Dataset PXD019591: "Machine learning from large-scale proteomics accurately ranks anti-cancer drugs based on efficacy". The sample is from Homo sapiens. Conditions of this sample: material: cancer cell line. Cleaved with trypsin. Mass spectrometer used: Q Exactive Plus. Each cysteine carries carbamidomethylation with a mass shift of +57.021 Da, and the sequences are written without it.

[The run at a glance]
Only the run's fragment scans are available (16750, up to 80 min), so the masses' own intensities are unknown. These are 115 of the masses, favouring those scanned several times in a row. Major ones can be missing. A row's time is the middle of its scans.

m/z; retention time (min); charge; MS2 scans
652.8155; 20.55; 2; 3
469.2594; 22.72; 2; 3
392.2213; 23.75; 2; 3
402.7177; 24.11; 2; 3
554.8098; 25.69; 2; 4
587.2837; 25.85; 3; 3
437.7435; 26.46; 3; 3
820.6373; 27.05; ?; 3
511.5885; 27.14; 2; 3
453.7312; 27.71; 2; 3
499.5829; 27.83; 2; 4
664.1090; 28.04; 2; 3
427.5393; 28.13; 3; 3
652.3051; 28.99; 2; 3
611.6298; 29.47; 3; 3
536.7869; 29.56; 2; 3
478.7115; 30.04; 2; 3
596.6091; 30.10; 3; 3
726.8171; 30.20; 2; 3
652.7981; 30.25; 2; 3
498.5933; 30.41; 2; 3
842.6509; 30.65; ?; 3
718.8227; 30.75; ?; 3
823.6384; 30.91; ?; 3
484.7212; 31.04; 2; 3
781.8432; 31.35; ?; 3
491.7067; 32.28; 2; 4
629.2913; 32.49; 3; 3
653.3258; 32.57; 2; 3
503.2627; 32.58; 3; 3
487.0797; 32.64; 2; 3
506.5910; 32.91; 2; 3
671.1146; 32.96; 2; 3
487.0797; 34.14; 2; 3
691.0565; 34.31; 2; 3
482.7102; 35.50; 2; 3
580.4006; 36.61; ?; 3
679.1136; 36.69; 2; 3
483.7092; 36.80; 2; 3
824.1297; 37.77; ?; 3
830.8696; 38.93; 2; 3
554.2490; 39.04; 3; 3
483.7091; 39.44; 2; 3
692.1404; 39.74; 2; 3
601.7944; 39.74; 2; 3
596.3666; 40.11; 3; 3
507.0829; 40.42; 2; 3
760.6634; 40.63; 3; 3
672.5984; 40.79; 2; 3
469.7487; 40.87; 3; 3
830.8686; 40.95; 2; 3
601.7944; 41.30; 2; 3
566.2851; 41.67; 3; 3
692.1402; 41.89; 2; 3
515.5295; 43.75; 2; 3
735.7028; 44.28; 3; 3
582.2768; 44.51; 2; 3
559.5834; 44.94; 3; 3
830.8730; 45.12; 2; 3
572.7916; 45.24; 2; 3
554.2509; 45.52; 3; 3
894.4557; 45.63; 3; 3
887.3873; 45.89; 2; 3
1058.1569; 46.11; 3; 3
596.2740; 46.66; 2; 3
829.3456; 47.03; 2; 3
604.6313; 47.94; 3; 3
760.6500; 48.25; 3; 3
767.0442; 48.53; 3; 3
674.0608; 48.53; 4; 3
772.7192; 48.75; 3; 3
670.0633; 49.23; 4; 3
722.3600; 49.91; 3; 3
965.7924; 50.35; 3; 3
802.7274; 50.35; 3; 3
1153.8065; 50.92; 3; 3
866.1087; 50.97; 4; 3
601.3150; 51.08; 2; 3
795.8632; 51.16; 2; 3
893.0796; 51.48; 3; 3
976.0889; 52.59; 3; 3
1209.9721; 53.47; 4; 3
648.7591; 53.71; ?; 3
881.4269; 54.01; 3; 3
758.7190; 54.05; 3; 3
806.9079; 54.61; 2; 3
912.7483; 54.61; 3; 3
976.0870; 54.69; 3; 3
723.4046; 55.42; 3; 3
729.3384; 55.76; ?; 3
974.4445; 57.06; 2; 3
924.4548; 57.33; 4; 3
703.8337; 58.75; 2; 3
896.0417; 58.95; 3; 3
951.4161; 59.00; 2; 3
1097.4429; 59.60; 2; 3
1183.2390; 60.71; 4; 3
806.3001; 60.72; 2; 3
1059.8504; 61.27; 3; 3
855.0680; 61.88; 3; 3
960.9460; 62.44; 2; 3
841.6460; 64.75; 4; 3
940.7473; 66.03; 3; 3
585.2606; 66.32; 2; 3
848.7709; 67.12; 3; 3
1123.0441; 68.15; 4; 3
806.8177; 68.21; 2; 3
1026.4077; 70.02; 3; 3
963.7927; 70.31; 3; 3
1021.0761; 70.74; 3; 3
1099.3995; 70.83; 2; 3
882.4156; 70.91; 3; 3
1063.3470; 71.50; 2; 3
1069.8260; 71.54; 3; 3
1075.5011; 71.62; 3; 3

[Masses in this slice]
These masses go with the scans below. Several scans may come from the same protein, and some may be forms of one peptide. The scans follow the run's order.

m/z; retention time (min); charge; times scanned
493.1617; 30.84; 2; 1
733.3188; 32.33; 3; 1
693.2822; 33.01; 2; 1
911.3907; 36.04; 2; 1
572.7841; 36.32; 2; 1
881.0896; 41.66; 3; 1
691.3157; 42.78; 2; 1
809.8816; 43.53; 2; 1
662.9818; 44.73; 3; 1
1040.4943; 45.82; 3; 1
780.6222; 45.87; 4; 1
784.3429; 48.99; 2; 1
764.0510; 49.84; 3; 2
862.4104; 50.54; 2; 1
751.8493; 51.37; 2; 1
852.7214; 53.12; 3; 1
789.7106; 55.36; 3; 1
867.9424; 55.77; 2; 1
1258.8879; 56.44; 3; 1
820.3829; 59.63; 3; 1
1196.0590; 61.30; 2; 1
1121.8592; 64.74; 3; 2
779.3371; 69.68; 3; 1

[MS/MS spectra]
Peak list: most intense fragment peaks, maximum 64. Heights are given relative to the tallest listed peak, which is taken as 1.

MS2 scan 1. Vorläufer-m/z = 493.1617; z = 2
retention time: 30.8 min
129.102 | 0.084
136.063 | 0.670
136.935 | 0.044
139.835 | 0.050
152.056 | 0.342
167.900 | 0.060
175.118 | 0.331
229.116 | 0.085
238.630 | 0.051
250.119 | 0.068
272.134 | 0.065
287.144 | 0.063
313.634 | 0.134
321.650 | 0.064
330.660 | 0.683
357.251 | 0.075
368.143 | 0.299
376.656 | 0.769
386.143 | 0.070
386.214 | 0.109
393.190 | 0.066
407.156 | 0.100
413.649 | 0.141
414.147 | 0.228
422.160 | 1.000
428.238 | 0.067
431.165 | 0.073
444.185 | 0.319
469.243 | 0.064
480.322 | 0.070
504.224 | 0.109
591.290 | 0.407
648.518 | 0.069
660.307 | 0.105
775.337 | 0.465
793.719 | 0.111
Fragment assignments: nothing assigned
Proposed peptide: not identified

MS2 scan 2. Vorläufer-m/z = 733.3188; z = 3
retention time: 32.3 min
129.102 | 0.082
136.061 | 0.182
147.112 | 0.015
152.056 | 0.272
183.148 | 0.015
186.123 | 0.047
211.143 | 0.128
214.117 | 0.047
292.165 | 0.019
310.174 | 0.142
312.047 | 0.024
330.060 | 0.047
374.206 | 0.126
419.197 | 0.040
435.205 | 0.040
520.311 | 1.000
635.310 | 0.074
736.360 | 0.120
Fragment assignments: 129.10 y1-H2O, 147.11 y1, 419.20 b9-H3PO4^2+, 435.21 y3, 635.31 y5, 736.36 y6
Proposed peptide: KSEAGHASS[+79.9663]PDSEVTSLCQK [0.60]; alternatively KS[+79.9663]EAGHASSPDSEVTSLCQK [0.15]; alternatively KSEAGHAS[+79.9663]SPDSEVTSLCQK [0.15]; alternatively something unlisted [0.10]
The fragments leave the site open.
From: Zinc finger CCHC domain-containing protein 8 (ZCCHC8, Q6NZY4)

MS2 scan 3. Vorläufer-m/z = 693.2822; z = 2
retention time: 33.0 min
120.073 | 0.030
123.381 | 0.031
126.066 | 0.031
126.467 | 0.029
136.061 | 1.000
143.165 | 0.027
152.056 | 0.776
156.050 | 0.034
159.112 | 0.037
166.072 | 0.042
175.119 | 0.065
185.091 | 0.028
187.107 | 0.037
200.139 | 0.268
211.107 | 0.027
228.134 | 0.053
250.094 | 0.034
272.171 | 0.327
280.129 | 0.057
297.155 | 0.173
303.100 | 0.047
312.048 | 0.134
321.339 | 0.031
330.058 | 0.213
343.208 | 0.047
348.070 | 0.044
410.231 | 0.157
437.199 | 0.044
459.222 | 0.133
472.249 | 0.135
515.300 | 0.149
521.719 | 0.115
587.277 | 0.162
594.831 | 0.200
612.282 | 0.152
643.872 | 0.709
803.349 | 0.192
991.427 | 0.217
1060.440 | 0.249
Fragment assignments: 175.12 y1, 200.14 a2, 211.11 b2-NH3, 228.13 b2, 272.17 y2, 297.16 b3-H3PO4, 343.21 y3, 472.25 y4, 587.28 y5, 803.35 y7, 991.43 y9
Proposed peptide: NLS[+79.9663]STTDDEAPR [0.98]
From: Ladinin-1 (LAD1, O00515)

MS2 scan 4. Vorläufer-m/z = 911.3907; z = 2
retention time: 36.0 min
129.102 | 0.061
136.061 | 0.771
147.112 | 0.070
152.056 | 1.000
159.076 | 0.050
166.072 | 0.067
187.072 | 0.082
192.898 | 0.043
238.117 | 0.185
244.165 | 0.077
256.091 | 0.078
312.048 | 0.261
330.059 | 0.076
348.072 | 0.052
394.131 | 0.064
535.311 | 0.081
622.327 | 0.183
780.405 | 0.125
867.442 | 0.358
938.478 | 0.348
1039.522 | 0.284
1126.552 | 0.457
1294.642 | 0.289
Fragment assignments: 129.10 y1-H2O, 147.11 y1, 159.08 a2, 187.07 b2, 256.09 b3-H2O, 535.31 y5, 780.41 y8, 867.44 y9, 938.48 y10, 1039.52 y11, 1126.55 y12, 1294.64 y14
Proposed peptide: DASSS[+79.9663]PASTASSASSTSLK [0.55]; alternatively DAS[+79.9663]SSPASTASSASSTSLK [0.30]; alternatively DASS[+79.9663]SPASTASSASSTSLK [0.10]
The fragments leave the site open.
From: Transducin-like enhancer protein 1 (TLE1, Q04724)

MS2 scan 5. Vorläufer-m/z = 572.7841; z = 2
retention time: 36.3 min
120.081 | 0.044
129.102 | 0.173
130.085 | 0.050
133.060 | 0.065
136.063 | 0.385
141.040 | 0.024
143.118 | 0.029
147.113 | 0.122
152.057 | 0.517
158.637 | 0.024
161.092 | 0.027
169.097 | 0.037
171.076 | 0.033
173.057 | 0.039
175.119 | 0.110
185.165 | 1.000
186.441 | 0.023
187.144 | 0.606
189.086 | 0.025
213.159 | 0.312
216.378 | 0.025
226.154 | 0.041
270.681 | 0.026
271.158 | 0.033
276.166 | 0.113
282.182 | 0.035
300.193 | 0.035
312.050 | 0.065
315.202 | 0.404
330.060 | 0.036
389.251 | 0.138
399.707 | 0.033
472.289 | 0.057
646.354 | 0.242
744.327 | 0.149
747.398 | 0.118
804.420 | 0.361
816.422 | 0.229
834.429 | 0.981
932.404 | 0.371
Fragment assignments: 161.09 internal ST-CO, 171.08 internal ST-H2O, 175.12 y1, 185.17 a2, 189.09 internal ST, 213.16 b2, 276.17 y2, 282.18 b3-H2O, 300.19 b3, 389.25 y3, 472.29 y4-H3PO4, 646.35 y6-H3PO4, 744.33 y6, 747.40 y7-H3PO4, 834.43 y8-H3PO4, 932.40 y8
Proposed peptide: VLSTSST[+79.9663]LTR [0.60]; alternatively VLSTS[+79.9663]STLTR [0.25]; alternatively VLSTSS[+79.9663]TLTR [0.10]
The fragments leave the site open.
From: Integrin beta-4 (ITGB4, P16144)

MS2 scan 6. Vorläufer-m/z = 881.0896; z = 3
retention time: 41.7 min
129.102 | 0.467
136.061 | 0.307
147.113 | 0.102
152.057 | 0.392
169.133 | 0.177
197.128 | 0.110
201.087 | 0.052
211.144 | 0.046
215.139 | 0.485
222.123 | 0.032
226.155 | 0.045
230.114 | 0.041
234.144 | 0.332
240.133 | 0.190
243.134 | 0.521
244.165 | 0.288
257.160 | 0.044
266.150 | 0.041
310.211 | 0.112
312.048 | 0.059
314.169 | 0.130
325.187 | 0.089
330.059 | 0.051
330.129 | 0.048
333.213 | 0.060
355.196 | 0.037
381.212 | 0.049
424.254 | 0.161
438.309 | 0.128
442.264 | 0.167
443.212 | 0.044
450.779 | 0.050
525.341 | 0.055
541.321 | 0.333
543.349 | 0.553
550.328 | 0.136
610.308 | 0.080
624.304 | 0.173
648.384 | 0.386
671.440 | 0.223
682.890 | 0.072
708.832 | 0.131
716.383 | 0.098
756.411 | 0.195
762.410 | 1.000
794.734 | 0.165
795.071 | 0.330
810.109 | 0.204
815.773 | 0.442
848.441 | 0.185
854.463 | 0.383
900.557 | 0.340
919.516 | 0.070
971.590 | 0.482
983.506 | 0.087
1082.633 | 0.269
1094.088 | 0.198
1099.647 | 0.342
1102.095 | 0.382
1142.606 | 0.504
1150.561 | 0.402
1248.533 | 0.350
Fragment assignments: 129.10 y1-H2O, 147.11 y1, 169.13 internal PV-CO, 197.13 internal PV, 201.09 internal EA, 211.14 internal PL, 215.14 a2, 226.16 internal KP, 230.11 internal TQ, 234.14 y2, 243.13 b2, 257.16 internal QK, 310.21 internal PLV, 314.17 b3, 325.19 internal PVQ, 330.13 internal EAE, 333.21 y3, 438.31 internal KPLV, 442.26 y8-NH3^2+, 443.21 b4, 450.78 y8^2+, 525.34 y5-H2O, 541.32 y10-H2O^2+, 543.35 y5, 550.33 y10^2+, 648.38 y12^2+, 671.44 y6, 682.89 y13-H3PO4^2+, 848.44 precursor-H3PO4^3+, 900.56 y8, 971.59 y9, 1082.63 y10-NH3, 1099.65 y10, 1248.53 b11-H3PO4
Proposed peptide: LEAEEGRNS[+79.9663]LS[+79.9663]PVQATQKPLVSK [0.99]
From: Ladinin-1 (LAD1, O00515)

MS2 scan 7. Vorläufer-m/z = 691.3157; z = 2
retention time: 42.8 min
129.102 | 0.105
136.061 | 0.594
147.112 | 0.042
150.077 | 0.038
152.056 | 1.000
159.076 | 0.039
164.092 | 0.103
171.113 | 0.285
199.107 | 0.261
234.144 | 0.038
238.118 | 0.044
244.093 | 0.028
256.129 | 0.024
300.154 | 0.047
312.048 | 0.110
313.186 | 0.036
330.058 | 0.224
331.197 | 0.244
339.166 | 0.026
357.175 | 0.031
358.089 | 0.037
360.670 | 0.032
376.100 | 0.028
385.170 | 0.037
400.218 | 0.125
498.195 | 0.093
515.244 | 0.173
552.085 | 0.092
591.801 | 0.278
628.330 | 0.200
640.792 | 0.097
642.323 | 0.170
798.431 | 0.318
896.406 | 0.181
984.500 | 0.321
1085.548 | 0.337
Fragment assignments: 129.10 y1-H2O, 147.11 y1, 159.08 internal TG, 171.11 a2, 199.11 b2, 234.14 y2, 238.12 internal PTG-H2O, 244.09 internal GEG, 256.13 internal PTG, 300.15 b3, 313.19 y3-H2O, 331.20 y3, 339.17 b4-H2O, 357.18 b4, 385.17 internal PTGE, 400.22 y4-H3PO4, 498.20 y4, 515.24 y5-H3PO4, 591.80 y12-H3PO4^2+, 628.33 y6-H3PO4, 640.79 y12^2+, 642.32 precursor-H3PO4^2+, 798.43 y8-H3PO4, 896.41 y8, 984.50 y10-H3PO4, 1085.55 y11-H3PO4
Proposed peptide: TPTGEGLLDS[+79.9663]PSK [0.99]
From: Supervillin (SVIL, O95425)

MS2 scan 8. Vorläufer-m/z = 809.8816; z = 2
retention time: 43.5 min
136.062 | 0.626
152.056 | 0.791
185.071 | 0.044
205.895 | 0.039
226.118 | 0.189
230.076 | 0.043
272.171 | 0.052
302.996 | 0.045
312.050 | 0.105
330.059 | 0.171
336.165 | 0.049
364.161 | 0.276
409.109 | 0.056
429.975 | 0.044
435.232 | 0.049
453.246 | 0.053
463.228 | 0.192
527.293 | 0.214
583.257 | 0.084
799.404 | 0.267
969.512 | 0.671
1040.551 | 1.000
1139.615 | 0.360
Fragment assignments: 226.12 internal PGA, 272.17 y2, 409.11 b4, 453.25 internal PGAVAG, 527.29 y5, 799.40 y8, 969.51 y10, 1040.55 y11, 1139.62 y12
Proposed peptide: SS[+79.9663]PGAVAGLSNAPGTPR [0.70]; alternatively S[+79.9663]SPGAVAGLSNAPGTPR [0.20]
The fragments leave the site open.
From: Single-stranded DNA-binding protein 4 (SSBP4, Q9BWG4)

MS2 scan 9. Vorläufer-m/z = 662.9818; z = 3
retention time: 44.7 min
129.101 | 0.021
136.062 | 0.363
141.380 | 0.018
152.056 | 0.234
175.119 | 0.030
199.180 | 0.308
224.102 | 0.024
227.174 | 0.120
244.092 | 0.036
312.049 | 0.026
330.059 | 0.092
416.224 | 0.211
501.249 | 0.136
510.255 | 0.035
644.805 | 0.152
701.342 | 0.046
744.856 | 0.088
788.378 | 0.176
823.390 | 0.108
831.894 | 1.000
Fragment assignments: 175.12 y1, 199.18 a2, 227.17 b2, 416.22 y4, 501.25 y9-H3PO4^2+, 644.81 y12-H3PO4^2+, 701.34 y13-H3PO4^2+, 744.86 y14-H3PO4^2+, 788.38 y15-H3PO4^2+, 831.89 y16-H3PO4^2+
Proposed peptide: LLSSSLTADCSLRS[+79.9663]PSGR [0.60]; alternatively LLSSSLTADCS[+79.9663]LRSPSGR [0.15]; alternatively LLSSSLT[+79.9663]ADCSLRSPSGR [0.10]; alternatively something unlisted [0.15]
The fragments leave the site open.
From: N-alpha-acetyltransferase 30 (NAA30, Q147X3)

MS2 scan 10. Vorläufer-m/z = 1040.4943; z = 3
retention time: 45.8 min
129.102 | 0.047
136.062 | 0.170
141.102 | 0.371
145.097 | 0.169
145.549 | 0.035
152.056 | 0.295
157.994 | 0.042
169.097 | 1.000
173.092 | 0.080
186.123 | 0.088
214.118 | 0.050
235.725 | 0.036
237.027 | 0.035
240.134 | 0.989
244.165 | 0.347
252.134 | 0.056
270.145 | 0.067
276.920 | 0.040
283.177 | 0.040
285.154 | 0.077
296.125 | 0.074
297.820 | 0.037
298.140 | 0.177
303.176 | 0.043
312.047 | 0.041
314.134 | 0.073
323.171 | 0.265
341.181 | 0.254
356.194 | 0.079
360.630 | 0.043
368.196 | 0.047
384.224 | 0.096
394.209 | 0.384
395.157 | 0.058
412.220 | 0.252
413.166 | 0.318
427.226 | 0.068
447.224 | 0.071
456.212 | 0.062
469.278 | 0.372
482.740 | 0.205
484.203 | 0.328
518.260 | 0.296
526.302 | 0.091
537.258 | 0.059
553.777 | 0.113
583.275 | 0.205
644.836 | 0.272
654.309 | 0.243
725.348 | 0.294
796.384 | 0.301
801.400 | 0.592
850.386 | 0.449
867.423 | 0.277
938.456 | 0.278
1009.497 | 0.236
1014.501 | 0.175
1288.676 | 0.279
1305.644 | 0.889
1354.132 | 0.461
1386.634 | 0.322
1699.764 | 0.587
Fragment assignments: 129.10 y1-H2O, 141.10 internal AP-CO, 145.10 a2, 169.10 internal AP, 173.09 b2, 214.12 internal AAA, 240.13 internal APA, 244.17 y2, 252.13 b3-H2O, 270.15 b3, 285.15 internal AAAA, 296.13 internal PSE-H2O, 298.14 internal PAE, 314.13 internal PSE, 323.17 b4-H2O, 341.18 b4, 384.22 a5, 394.21 b5-H2O, 412.22 b5, 413.17 internal PAED, 469.28 y4, 484.20 internal PAEDA, 537.26 y9^2+, 583.28 internal PAEDAV, 644.84 y12-H3PO4^2+, 801.40 y15-H3PO4^2+, 850.39 y15^2+, 1014.50 y21-H3PO4^2+, 1288.68 y12-H3PO4, 1305.64 y27-H3PO4^2+, 1386.63 y12, 1699.76 y15
Proposed peptide: TAPAAPAEDAVAAAAAAPSEPSEPSRPS[+79.9663]PQPK [0.65]; alternatively TAPAAPAEDAVAAAAAAPSEPSEPS[+79.9663]RPSPQPK [0.20]; alternatively something unlisted [0.15]
The fragments leave the site open.
From: Pleckstrin homology-like domain family A member 2 (PHLDA2, Q53GA4)

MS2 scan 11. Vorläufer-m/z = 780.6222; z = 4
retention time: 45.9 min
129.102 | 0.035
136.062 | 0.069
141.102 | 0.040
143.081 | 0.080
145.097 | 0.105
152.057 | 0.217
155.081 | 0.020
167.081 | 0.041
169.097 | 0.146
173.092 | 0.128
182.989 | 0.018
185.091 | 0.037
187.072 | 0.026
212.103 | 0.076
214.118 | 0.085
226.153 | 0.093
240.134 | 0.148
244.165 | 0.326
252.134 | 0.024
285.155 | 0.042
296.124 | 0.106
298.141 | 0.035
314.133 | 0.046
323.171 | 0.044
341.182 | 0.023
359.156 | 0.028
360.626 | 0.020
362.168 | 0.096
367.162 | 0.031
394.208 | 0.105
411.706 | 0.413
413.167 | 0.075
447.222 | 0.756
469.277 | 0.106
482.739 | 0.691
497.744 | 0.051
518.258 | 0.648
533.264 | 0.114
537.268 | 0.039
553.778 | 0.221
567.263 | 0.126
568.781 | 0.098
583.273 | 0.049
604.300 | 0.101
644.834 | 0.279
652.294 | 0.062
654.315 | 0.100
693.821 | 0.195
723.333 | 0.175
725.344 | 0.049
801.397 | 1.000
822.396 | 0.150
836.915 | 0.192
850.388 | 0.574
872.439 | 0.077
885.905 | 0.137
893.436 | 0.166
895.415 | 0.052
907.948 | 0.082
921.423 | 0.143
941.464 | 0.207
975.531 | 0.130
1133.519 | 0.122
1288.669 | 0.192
Fragment assignments: 129.10 y1-H2O, 141.10 internal AP-CO, 143.08 internal AA, 145.10 a2, 155.08 b2-H2O, 167.08 internal PS-H2O, 169.10 internal AP, 173.09 b2, 185.09 internal PS, 187.07 internal DA, 214.12 internal AAA, 226.15 y2-H2O, 240.13 internal APA, 244.17 y2, 252.13 b3-H2O, 285.16 internal AAAA, 296.12 internal PSE-H2O, 298.14 internal PAE, 314.13 internal PSE, 323.17 b4-H2O, 341.18 b4, 394.21 b5-H2O, 413.17 internal PAED, 469.28 y4, 537.27 internal PAAPAE, 567.26 y15^3+, 583.27 internal PAEDAV, 644.83 y12-H3PO4^2+, 693.82 y12^2+, 801.40 y15-H3PO4^2+, 836.92 y16-H3PO4^2+, 850.39 y15^2+, 872.44 y17-H3PO4^2+, 885.91 y16^2+, 895.42 b10, 907.95 y18-H3PO4^2+, 921.42 y17^2+, 975.53 y9-H3PO4, 1288.67 y12-H3PO4
Proposed peptide: TAPAAPAEDAVAAAAAAPSEPSEPSRPS[+79.9663]PQPK [0.80]; alternatively TAPAAPAEDAVAAAAAAPSEPSEPS[+79.9663]RPSPQPK [0.10]
The fragments leave the site open.
From: Pleckstrin homology-like domain family A member 2 (PHLDA2, Q53GA4)

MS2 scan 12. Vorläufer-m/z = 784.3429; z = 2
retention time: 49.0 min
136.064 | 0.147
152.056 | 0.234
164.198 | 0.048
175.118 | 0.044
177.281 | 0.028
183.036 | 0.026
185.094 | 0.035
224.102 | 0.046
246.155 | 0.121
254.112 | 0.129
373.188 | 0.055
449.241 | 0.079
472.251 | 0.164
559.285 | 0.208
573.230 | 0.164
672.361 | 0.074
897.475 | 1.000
Fragment assignments: 175.12 y1, 185.09 b2, 246.16 y2, 254.11 b3-H3PO4, 449.24 y8^2+, 472.25 y4, 559.29 y5, 573.23 b6-H3PO4, 672.36 y6, 897.48 y8
Proposed peptide: SPS[+79.9663]FGDPQLSPEAR [0.50]; alternatively S[+79.9663]PSFGDPQLSPEAR [0.45]
The fragments leave the site open.
From: Supervillin (SVIL, O95425)

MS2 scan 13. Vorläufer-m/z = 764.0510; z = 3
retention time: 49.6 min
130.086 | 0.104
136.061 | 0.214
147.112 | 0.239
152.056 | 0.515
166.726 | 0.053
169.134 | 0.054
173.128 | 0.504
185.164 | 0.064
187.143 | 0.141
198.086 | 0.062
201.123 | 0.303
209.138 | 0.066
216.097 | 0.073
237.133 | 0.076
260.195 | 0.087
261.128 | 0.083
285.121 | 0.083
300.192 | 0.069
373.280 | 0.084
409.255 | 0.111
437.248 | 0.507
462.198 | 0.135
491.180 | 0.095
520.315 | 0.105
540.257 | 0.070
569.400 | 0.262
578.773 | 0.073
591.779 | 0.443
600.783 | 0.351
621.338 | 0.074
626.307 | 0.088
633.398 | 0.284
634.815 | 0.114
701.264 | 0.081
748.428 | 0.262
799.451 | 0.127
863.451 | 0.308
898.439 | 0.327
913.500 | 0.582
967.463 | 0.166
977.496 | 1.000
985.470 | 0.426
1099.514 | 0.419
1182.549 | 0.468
Fragment assignments: nothing assigned
Proposed peptide: no confident match

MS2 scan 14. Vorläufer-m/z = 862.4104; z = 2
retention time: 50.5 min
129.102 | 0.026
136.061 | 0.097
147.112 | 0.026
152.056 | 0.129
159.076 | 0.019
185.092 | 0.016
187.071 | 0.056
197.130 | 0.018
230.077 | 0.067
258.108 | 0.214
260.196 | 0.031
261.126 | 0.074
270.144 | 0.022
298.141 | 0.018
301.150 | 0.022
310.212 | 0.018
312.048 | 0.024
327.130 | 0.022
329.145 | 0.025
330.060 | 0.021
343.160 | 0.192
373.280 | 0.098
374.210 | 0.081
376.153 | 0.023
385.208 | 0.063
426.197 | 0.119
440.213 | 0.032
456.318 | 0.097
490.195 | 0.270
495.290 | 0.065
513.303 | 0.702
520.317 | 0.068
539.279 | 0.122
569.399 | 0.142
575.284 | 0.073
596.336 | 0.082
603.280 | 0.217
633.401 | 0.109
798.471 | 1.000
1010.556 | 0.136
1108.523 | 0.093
Fragment assignments: 129.10 y1-H2O, 147.11 y1, 159.08 a2, 187.07 b2, 258.11 b3, 270.14 internal PTA, 301.15 a4, 329.15 b4, 495.29 y5-H2O, 513.30 y5, 596.34 y6-H3PO4, 1010.56 y10-H3PO4, 1108.52 y10
Proposed peptide: ADAASSLTVDVT[+79.9663]PPTAK [0.80]; alternatively ADAASSLT[+79.9663]VDVTPPTAK [0.05]
The fragments leave the site open.
From: Golgi reassembly-stacking protein 2 (GORASP2, Q9H8Y8)

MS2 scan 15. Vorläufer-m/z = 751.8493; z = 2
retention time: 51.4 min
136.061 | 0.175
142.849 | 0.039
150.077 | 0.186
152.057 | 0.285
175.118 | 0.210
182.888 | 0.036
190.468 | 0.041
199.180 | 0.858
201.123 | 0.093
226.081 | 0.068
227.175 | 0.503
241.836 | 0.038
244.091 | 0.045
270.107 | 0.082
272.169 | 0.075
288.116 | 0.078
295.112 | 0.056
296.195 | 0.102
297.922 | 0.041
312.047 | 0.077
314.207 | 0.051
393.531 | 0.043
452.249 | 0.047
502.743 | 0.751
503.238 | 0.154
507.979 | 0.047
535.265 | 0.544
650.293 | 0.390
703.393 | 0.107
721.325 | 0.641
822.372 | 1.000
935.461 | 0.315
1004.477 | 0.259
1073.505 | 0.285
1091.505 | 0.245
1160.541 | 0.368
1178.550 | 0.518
Fragment assignments: 175.12 y1, 199.18 a2, 201.12 internal LS, 227.18 b2, 296.20 b3-H2O, 314.21 b3, 502.74 y9-H3PO4^2+, 535.27 y4, 650.29 y5, 721.33 y6, 822.37 y7, 935.46 y8, 1004.48 y9-H3PO4, 1091.51 y10-H3PO4, 1178.55 y11-H3PO4
Proposed peptide: LLSSS[+79.9663]LTADCSLR [0.95]
From: N-alpha-acetyltransferase 30 (NAA30, Q147X3)

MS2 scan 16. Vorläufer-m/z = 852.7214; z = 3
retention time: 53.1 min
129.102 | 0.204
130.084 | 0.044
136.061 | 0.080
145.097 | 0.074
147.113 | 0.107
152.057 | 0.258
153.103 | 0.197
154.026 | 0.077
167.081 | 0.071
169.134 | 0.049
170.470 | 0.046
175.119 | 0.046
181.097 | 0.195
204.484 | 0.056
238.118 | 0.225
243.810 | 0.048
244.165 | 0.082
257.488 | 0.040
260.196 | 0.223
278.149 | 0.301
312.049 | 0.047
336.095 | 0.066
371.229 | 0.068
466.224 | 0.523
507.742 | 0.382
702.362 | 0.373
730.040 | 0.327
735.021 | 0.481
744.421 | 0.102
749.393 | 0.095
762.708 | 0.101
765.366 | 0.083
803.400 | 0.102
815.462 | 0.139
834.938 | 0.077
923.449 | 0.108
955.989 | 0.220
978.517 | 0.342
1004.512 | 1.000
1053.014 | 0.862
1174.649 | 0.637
Fragment assignments: 129.10 y1-H2O, 130.08 y1-NH3, 145.10 a2, 147.11 y1, 260.20 y2, 336.10 b3-H2O, 371.23 y3-H2O, 735.02 y19^3+, 744.42 y6, 815.46 y7, 834.94 y15-H3PO4^2+, 955.99 y17-H3PO4^2+, 978.52 y8, 1004.51 y18-H3PO4^2+, 1174.65 y10
Proposed peptide: ATT[+79.9663]PPNQGRPDS[+79.9663]PVYANLQELK [0.65]; alternatively AT[+79.9663]TPPNQGRPDS[+79.9663]PVYANLQELK [0.20]
The fragments leave the site open.
From: Rho GTPase-activating protein 12 (ARHGAP12, Q8IWW6)

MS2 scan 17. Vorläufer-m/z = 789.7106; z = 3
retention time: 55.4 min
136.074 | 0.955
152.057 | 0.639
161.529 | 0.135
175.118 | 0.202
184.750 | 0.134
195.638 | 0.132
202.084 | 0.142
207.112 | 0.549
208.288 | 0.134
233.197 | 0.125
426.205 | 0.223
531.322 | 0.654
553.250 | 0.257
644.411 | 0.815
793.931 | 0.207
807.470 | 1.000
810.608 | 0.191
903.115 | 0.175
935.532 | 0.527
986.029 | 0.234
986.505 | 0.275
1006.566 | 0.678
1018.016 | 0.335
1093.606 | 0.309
Fragment assignments: 136.07 immonium Y, 175.12 y1, 207.11 a2, 531.32 y5, 553.25 b11-H3PO4^2+, 644.41 y6, 807.47 y7, 935.53 y8, 1006.57 y9, 1018.02 y20-H3PO4^2+, 1093.61 y10
Proposed peptide: YAGALRAS[+79.9663]GEM[+15.9949]ASAQYITAALR [0.90]
From: Ubiquitin carboxyl-terminal hydrolase 14 (USP14, P54578)

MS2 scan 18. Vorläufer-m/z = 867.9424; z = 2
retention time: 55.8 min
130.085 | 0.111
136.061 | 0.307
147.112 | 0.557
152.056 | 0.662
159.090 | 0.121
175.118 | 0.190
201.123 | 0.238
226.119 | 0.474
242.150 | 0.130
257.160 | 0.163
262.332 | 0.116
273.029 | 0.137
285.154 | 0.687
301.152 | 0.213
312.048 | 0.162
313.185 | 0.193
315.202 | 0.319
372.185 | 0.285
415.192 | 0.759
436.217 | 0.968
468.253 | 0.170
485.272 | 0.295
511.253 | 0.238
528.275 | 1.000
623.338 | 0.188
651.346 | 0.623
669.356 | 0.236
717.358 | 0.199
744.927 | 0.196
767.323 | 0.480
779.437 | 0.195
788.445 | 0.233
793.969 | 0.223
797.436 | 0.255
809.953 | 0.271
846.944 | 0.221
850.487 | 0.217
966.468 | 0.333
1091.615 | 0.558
Fragment assignments: nothing assigned
Proposed peptide: unknown

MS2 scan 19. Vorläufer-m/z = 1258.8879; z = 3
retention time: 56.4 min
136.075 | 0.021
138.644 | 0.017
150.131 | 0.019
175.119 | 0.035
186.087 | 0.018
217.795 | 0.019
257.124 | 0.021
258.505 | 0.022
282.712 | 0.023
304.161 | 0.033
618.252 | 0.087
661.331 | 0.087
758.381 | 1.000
Fragment assignments: 136.08 immonium Y, 175.12 y1, 186.09 b2, 257.12 internal AGQ, 304.16 y2, 618.25 internal PGNAYD, 661.33 y5, 758.38 y6
Proposed peptide: GQPGNAYDGAGQPSAAYLSMSQGAVANANST[+79.9663]PPPYER [0.20]; alternatively GQPGNAYDGAGQPSAAYLSMSQGAVANANS[+79.9663]TPPPYER [0.10]; alternatively GQPGNAY[+79.9663]DGAGQPSAAYLSMSQGAVANANSTPPPYER [0.05]; alternatively GQPGNAYDGAGQPSAAY[+79.9663]LSMSQGAVANANSTPPPYER [0.05]; alternatively something unlisted [0.60]
The fragments leave the site open.
From: RNA-binding protein 14 (RBM14, Q96PK6), if the peptide is right

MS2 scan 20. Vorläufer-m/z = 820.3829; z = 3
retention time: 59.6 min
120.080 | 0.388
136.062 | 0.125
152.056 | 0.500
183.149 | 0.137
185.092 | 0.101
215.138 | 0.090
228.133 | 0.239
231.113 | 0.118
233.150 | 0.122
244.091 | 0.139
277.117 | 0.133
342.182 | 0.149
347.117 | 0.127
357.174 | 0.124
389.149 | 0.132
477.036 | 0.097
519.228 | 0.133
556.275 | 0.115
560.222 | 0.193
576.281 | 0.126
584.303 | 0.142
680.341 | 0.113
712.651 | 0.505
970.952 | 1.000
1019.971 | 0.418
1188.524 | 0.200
Fragment assignments: 215.14 y2-H2O, 228.13 b2, 233.15 y2, 357.17 b3, 556.28 b5, 1188.52 b11-H2O
Proposed peptide: LNEAQPS[+79.9663]TIATSM[+15.9949]RDSLIDSLT [0.15]; alternatively LNEAQPSTIATSM[+15.9949]RDS[+79.9663]LIDSLT [0.15]; alternatively LNEAQPSTIATS[+79.9663]M[+15.9949]RDSLIDSLT [0.10]; alternatively LNEAQPSTIAT[+79.9663]SM[+15.9949]RDSLIDSLT [0.10]; alternatively something unlisted [0.50]
The fragments leave the site open.
From: Eukaryotic translation initiation factor 6 (EIF6, P56537), if the peptide is right

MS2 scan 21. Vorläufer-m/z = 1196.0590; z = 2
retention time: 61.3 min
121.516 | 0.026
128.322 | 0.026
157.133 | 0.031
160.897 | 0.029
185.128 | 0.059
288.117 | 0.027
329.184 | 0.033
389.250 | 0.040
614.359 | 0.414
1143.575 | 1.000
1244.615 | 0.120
Fragment assignments: 157.13 a2, 185.13 b2, 389.25 y3, 614.36 y5, 1143.58 y10-H3PO4, 1244.62 y11-H3PO4
Proposed peptide: AILGSYDSELTPAEYS[+79.9663]PQLTR [0.90]
From: Mitotic spindle assembly checkpoint protein MAD1 (MAD1L1, Q9Y6D9)

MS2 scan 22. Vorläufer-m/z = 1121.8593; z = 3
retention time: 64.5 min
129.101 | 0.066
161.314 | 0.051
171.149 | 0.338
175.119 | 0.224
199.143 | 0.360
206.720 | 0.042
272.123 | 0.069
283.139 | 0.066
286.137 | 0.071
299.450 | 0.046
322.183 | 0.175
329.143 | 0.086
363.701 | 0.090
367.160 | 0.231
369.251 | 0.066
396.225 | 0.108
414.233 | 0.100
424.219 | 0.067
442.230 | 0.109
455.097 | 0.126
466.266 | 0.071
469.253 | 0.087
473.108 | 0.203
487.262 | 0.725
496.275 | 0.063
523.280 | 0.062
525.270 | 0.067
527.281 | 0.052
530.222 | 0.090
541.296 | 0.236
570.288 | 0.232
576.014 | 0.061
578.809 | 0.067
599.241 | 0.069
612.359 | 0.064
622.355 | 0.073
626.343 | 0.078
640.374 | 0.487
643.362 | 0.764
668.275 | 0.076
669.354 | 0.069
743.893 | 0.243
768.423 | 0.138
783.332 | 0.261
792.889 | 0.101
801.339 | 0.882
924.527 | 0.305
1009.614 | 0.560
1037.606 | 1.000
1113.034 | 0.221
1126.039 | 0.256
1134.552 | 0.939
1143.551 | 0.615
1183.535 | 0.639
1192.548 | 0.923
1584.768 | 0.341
Fragment assignments: 175.12 y1, 272.12 internal DGV, 286.14 internal LGD, 329.14 internal GDGV, 367.16 internal PPGD, 369.25 internal VVLG, 469.25 y5-H2O, 487.26 y5, 530.22 internal PPGDY, 640.37 b6, 668.28 y6, 924.53 b9, 1009.61 a10, 1037.61 b10
Proposed peptide: RVVLGDGVQLPPGDYSTTPGGTLFS[+79.9663]TT[+79.9663]PGGTR [0.25]; alternatively RVVLGDGVQLPPGDYSTT[+79.9663]PGGTLFSTT[+79.9663]PGGTR [0.05]; alternatively RVVLGDGVQLPPGDYSTTPGGT[+79.9663]LFSTT[+79.9663]PGGTR [0.05]; alternatively RVVLGDGVQLPPGDYSTTPGGTLFST[+79.9663]T[+79.9663]PGGTR [0.05]; alternatively something unlisted [0.60]
The fragments leave the site open.
From: Eukaryotic translation initiation factor 4E-binding protein 1 (EIF4EBP1, Q13541), if the peptide is right

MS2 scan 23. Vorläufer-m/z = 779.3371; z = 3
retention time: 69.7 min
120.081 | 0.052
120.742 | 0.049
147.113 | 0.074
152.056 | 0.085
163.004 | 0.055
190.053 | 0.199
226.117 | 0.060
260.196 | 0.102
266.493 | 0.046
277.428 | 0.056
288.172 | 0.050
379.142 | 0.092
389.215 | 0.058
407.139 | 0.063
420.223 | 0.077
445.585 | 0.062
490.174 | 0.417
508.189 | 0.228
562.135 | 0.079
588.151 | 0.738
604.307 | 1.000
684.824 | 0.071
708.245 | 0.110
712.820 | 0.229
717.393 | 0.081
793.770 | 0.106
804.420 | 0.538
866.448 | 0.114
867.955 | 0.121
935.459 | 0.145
Fragment assignments: nothing assigned
Proposed peptide: none found

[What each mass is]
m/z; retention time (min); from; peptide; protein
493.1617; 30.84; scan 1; not assigned; -
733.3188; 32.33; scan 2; KSEAGHASS[+79.9663]PDSEVTSLCQK (site uncertain); ZCCHC8
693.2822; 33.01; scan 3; NLS[+79.9663]STTDDEAPR; LAD1
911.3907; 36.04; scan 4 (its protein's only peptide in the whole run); DASSS[+79.9663]PASTASSASSTSLK (site uncertain); TLE1 (rests on one peptide)
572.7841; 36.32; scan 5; VLSTSST[+79.9663]LTR (site uncertain); ITGB4
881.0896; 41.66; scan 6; LEAEEGRNS[+79.9663]LS[+79.9663]PVQATQKPLVSK; LAD1
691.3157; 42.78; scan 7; TPTGEGLLDS[+79.9663]PSK; SVIL
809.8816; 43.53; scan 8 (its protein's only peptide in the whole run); SS[+79.9663]PGAVAGLSNAPGTPR (site uncertain); SSBP4 (rests on one peptide)
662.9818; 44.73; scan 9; LLSSSLTADCSLRS[+79.9663]PSGR (site uncertain); NAA30
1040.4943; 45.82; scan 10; TAPAAPAEDAVAAAAAAPSEPSEPSRPS[+79.9663]PQPK (site uncertain); PHLDA2
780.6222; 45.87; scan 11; TAPAAPAEDAVAAAAAAPSEPSEPSRPS[+79.9663]PQPK (site uncertain); PHLDA2
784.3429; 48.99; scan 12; SPS[+79.9663]FGDPQLSPEAR (site uncertain); SVIL
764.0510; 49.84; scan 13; not assigned; -
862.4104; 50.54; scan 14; ADAASSLTVDVT[+79.9663]PPTAK (site uncertain); GORASP2
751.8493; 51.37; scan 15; LLSSS[+79.9663]LTADCSLR; NAA30
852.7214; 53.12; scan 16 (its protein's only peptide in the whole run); ATT[+79.9663]PPNQGRPDS[+79.9663]PVYANLQELK (site uncertain); ARHGAP12 (rests on one peptide)
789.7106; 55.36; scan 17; YAGALRAS[+79.9663]GEM[+15.9949]ASAQYITAALR; USP14
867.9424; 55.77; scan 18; not assigned; -
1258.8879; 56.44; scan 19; GQPGNAYDGAGQPSAAYLSMSQGAVANANST[+79.9663]PPPYER (only a guess); RBM14, if the peptide is right
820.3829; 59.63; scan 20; LNEAQPS[+79.9663]TIATSM[+15.9949]RDSLIDSLT (only a guess); EIF6, if the peptide is right
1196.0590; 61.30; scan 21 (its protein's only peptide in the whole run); AILGSYDSELTPAEYS[+79.9663]PQLTR; MAD1L1 (rests on one peptide)
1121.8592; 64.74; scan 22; RVVLGDGVQLPPGDYSTTPGGTLFS[+79.9663]TT[+79.9663]PGGTR (only a guess); EIF4EBP1, if the peptide is right
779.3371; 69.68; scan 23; not assigned; -

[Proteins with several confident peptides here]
- Scans 3 and 6: 2 peptides of Ladinin-1 (LAD1, O00515). These scans cover residues 36-47 and 113-135 of its 517 residues.
- Scans 7 and 12: 2 peptides of Supervillin (SVIL, O95425). These scans cover residues 261-274 and 1111-1123 of its 2214 residues.
- Scans 9 and 15: 2 peptides of N-alpha-acetyltransferase 30 (NAA30, Q147X3). These scans cover residues 186-203 of its 362 residues.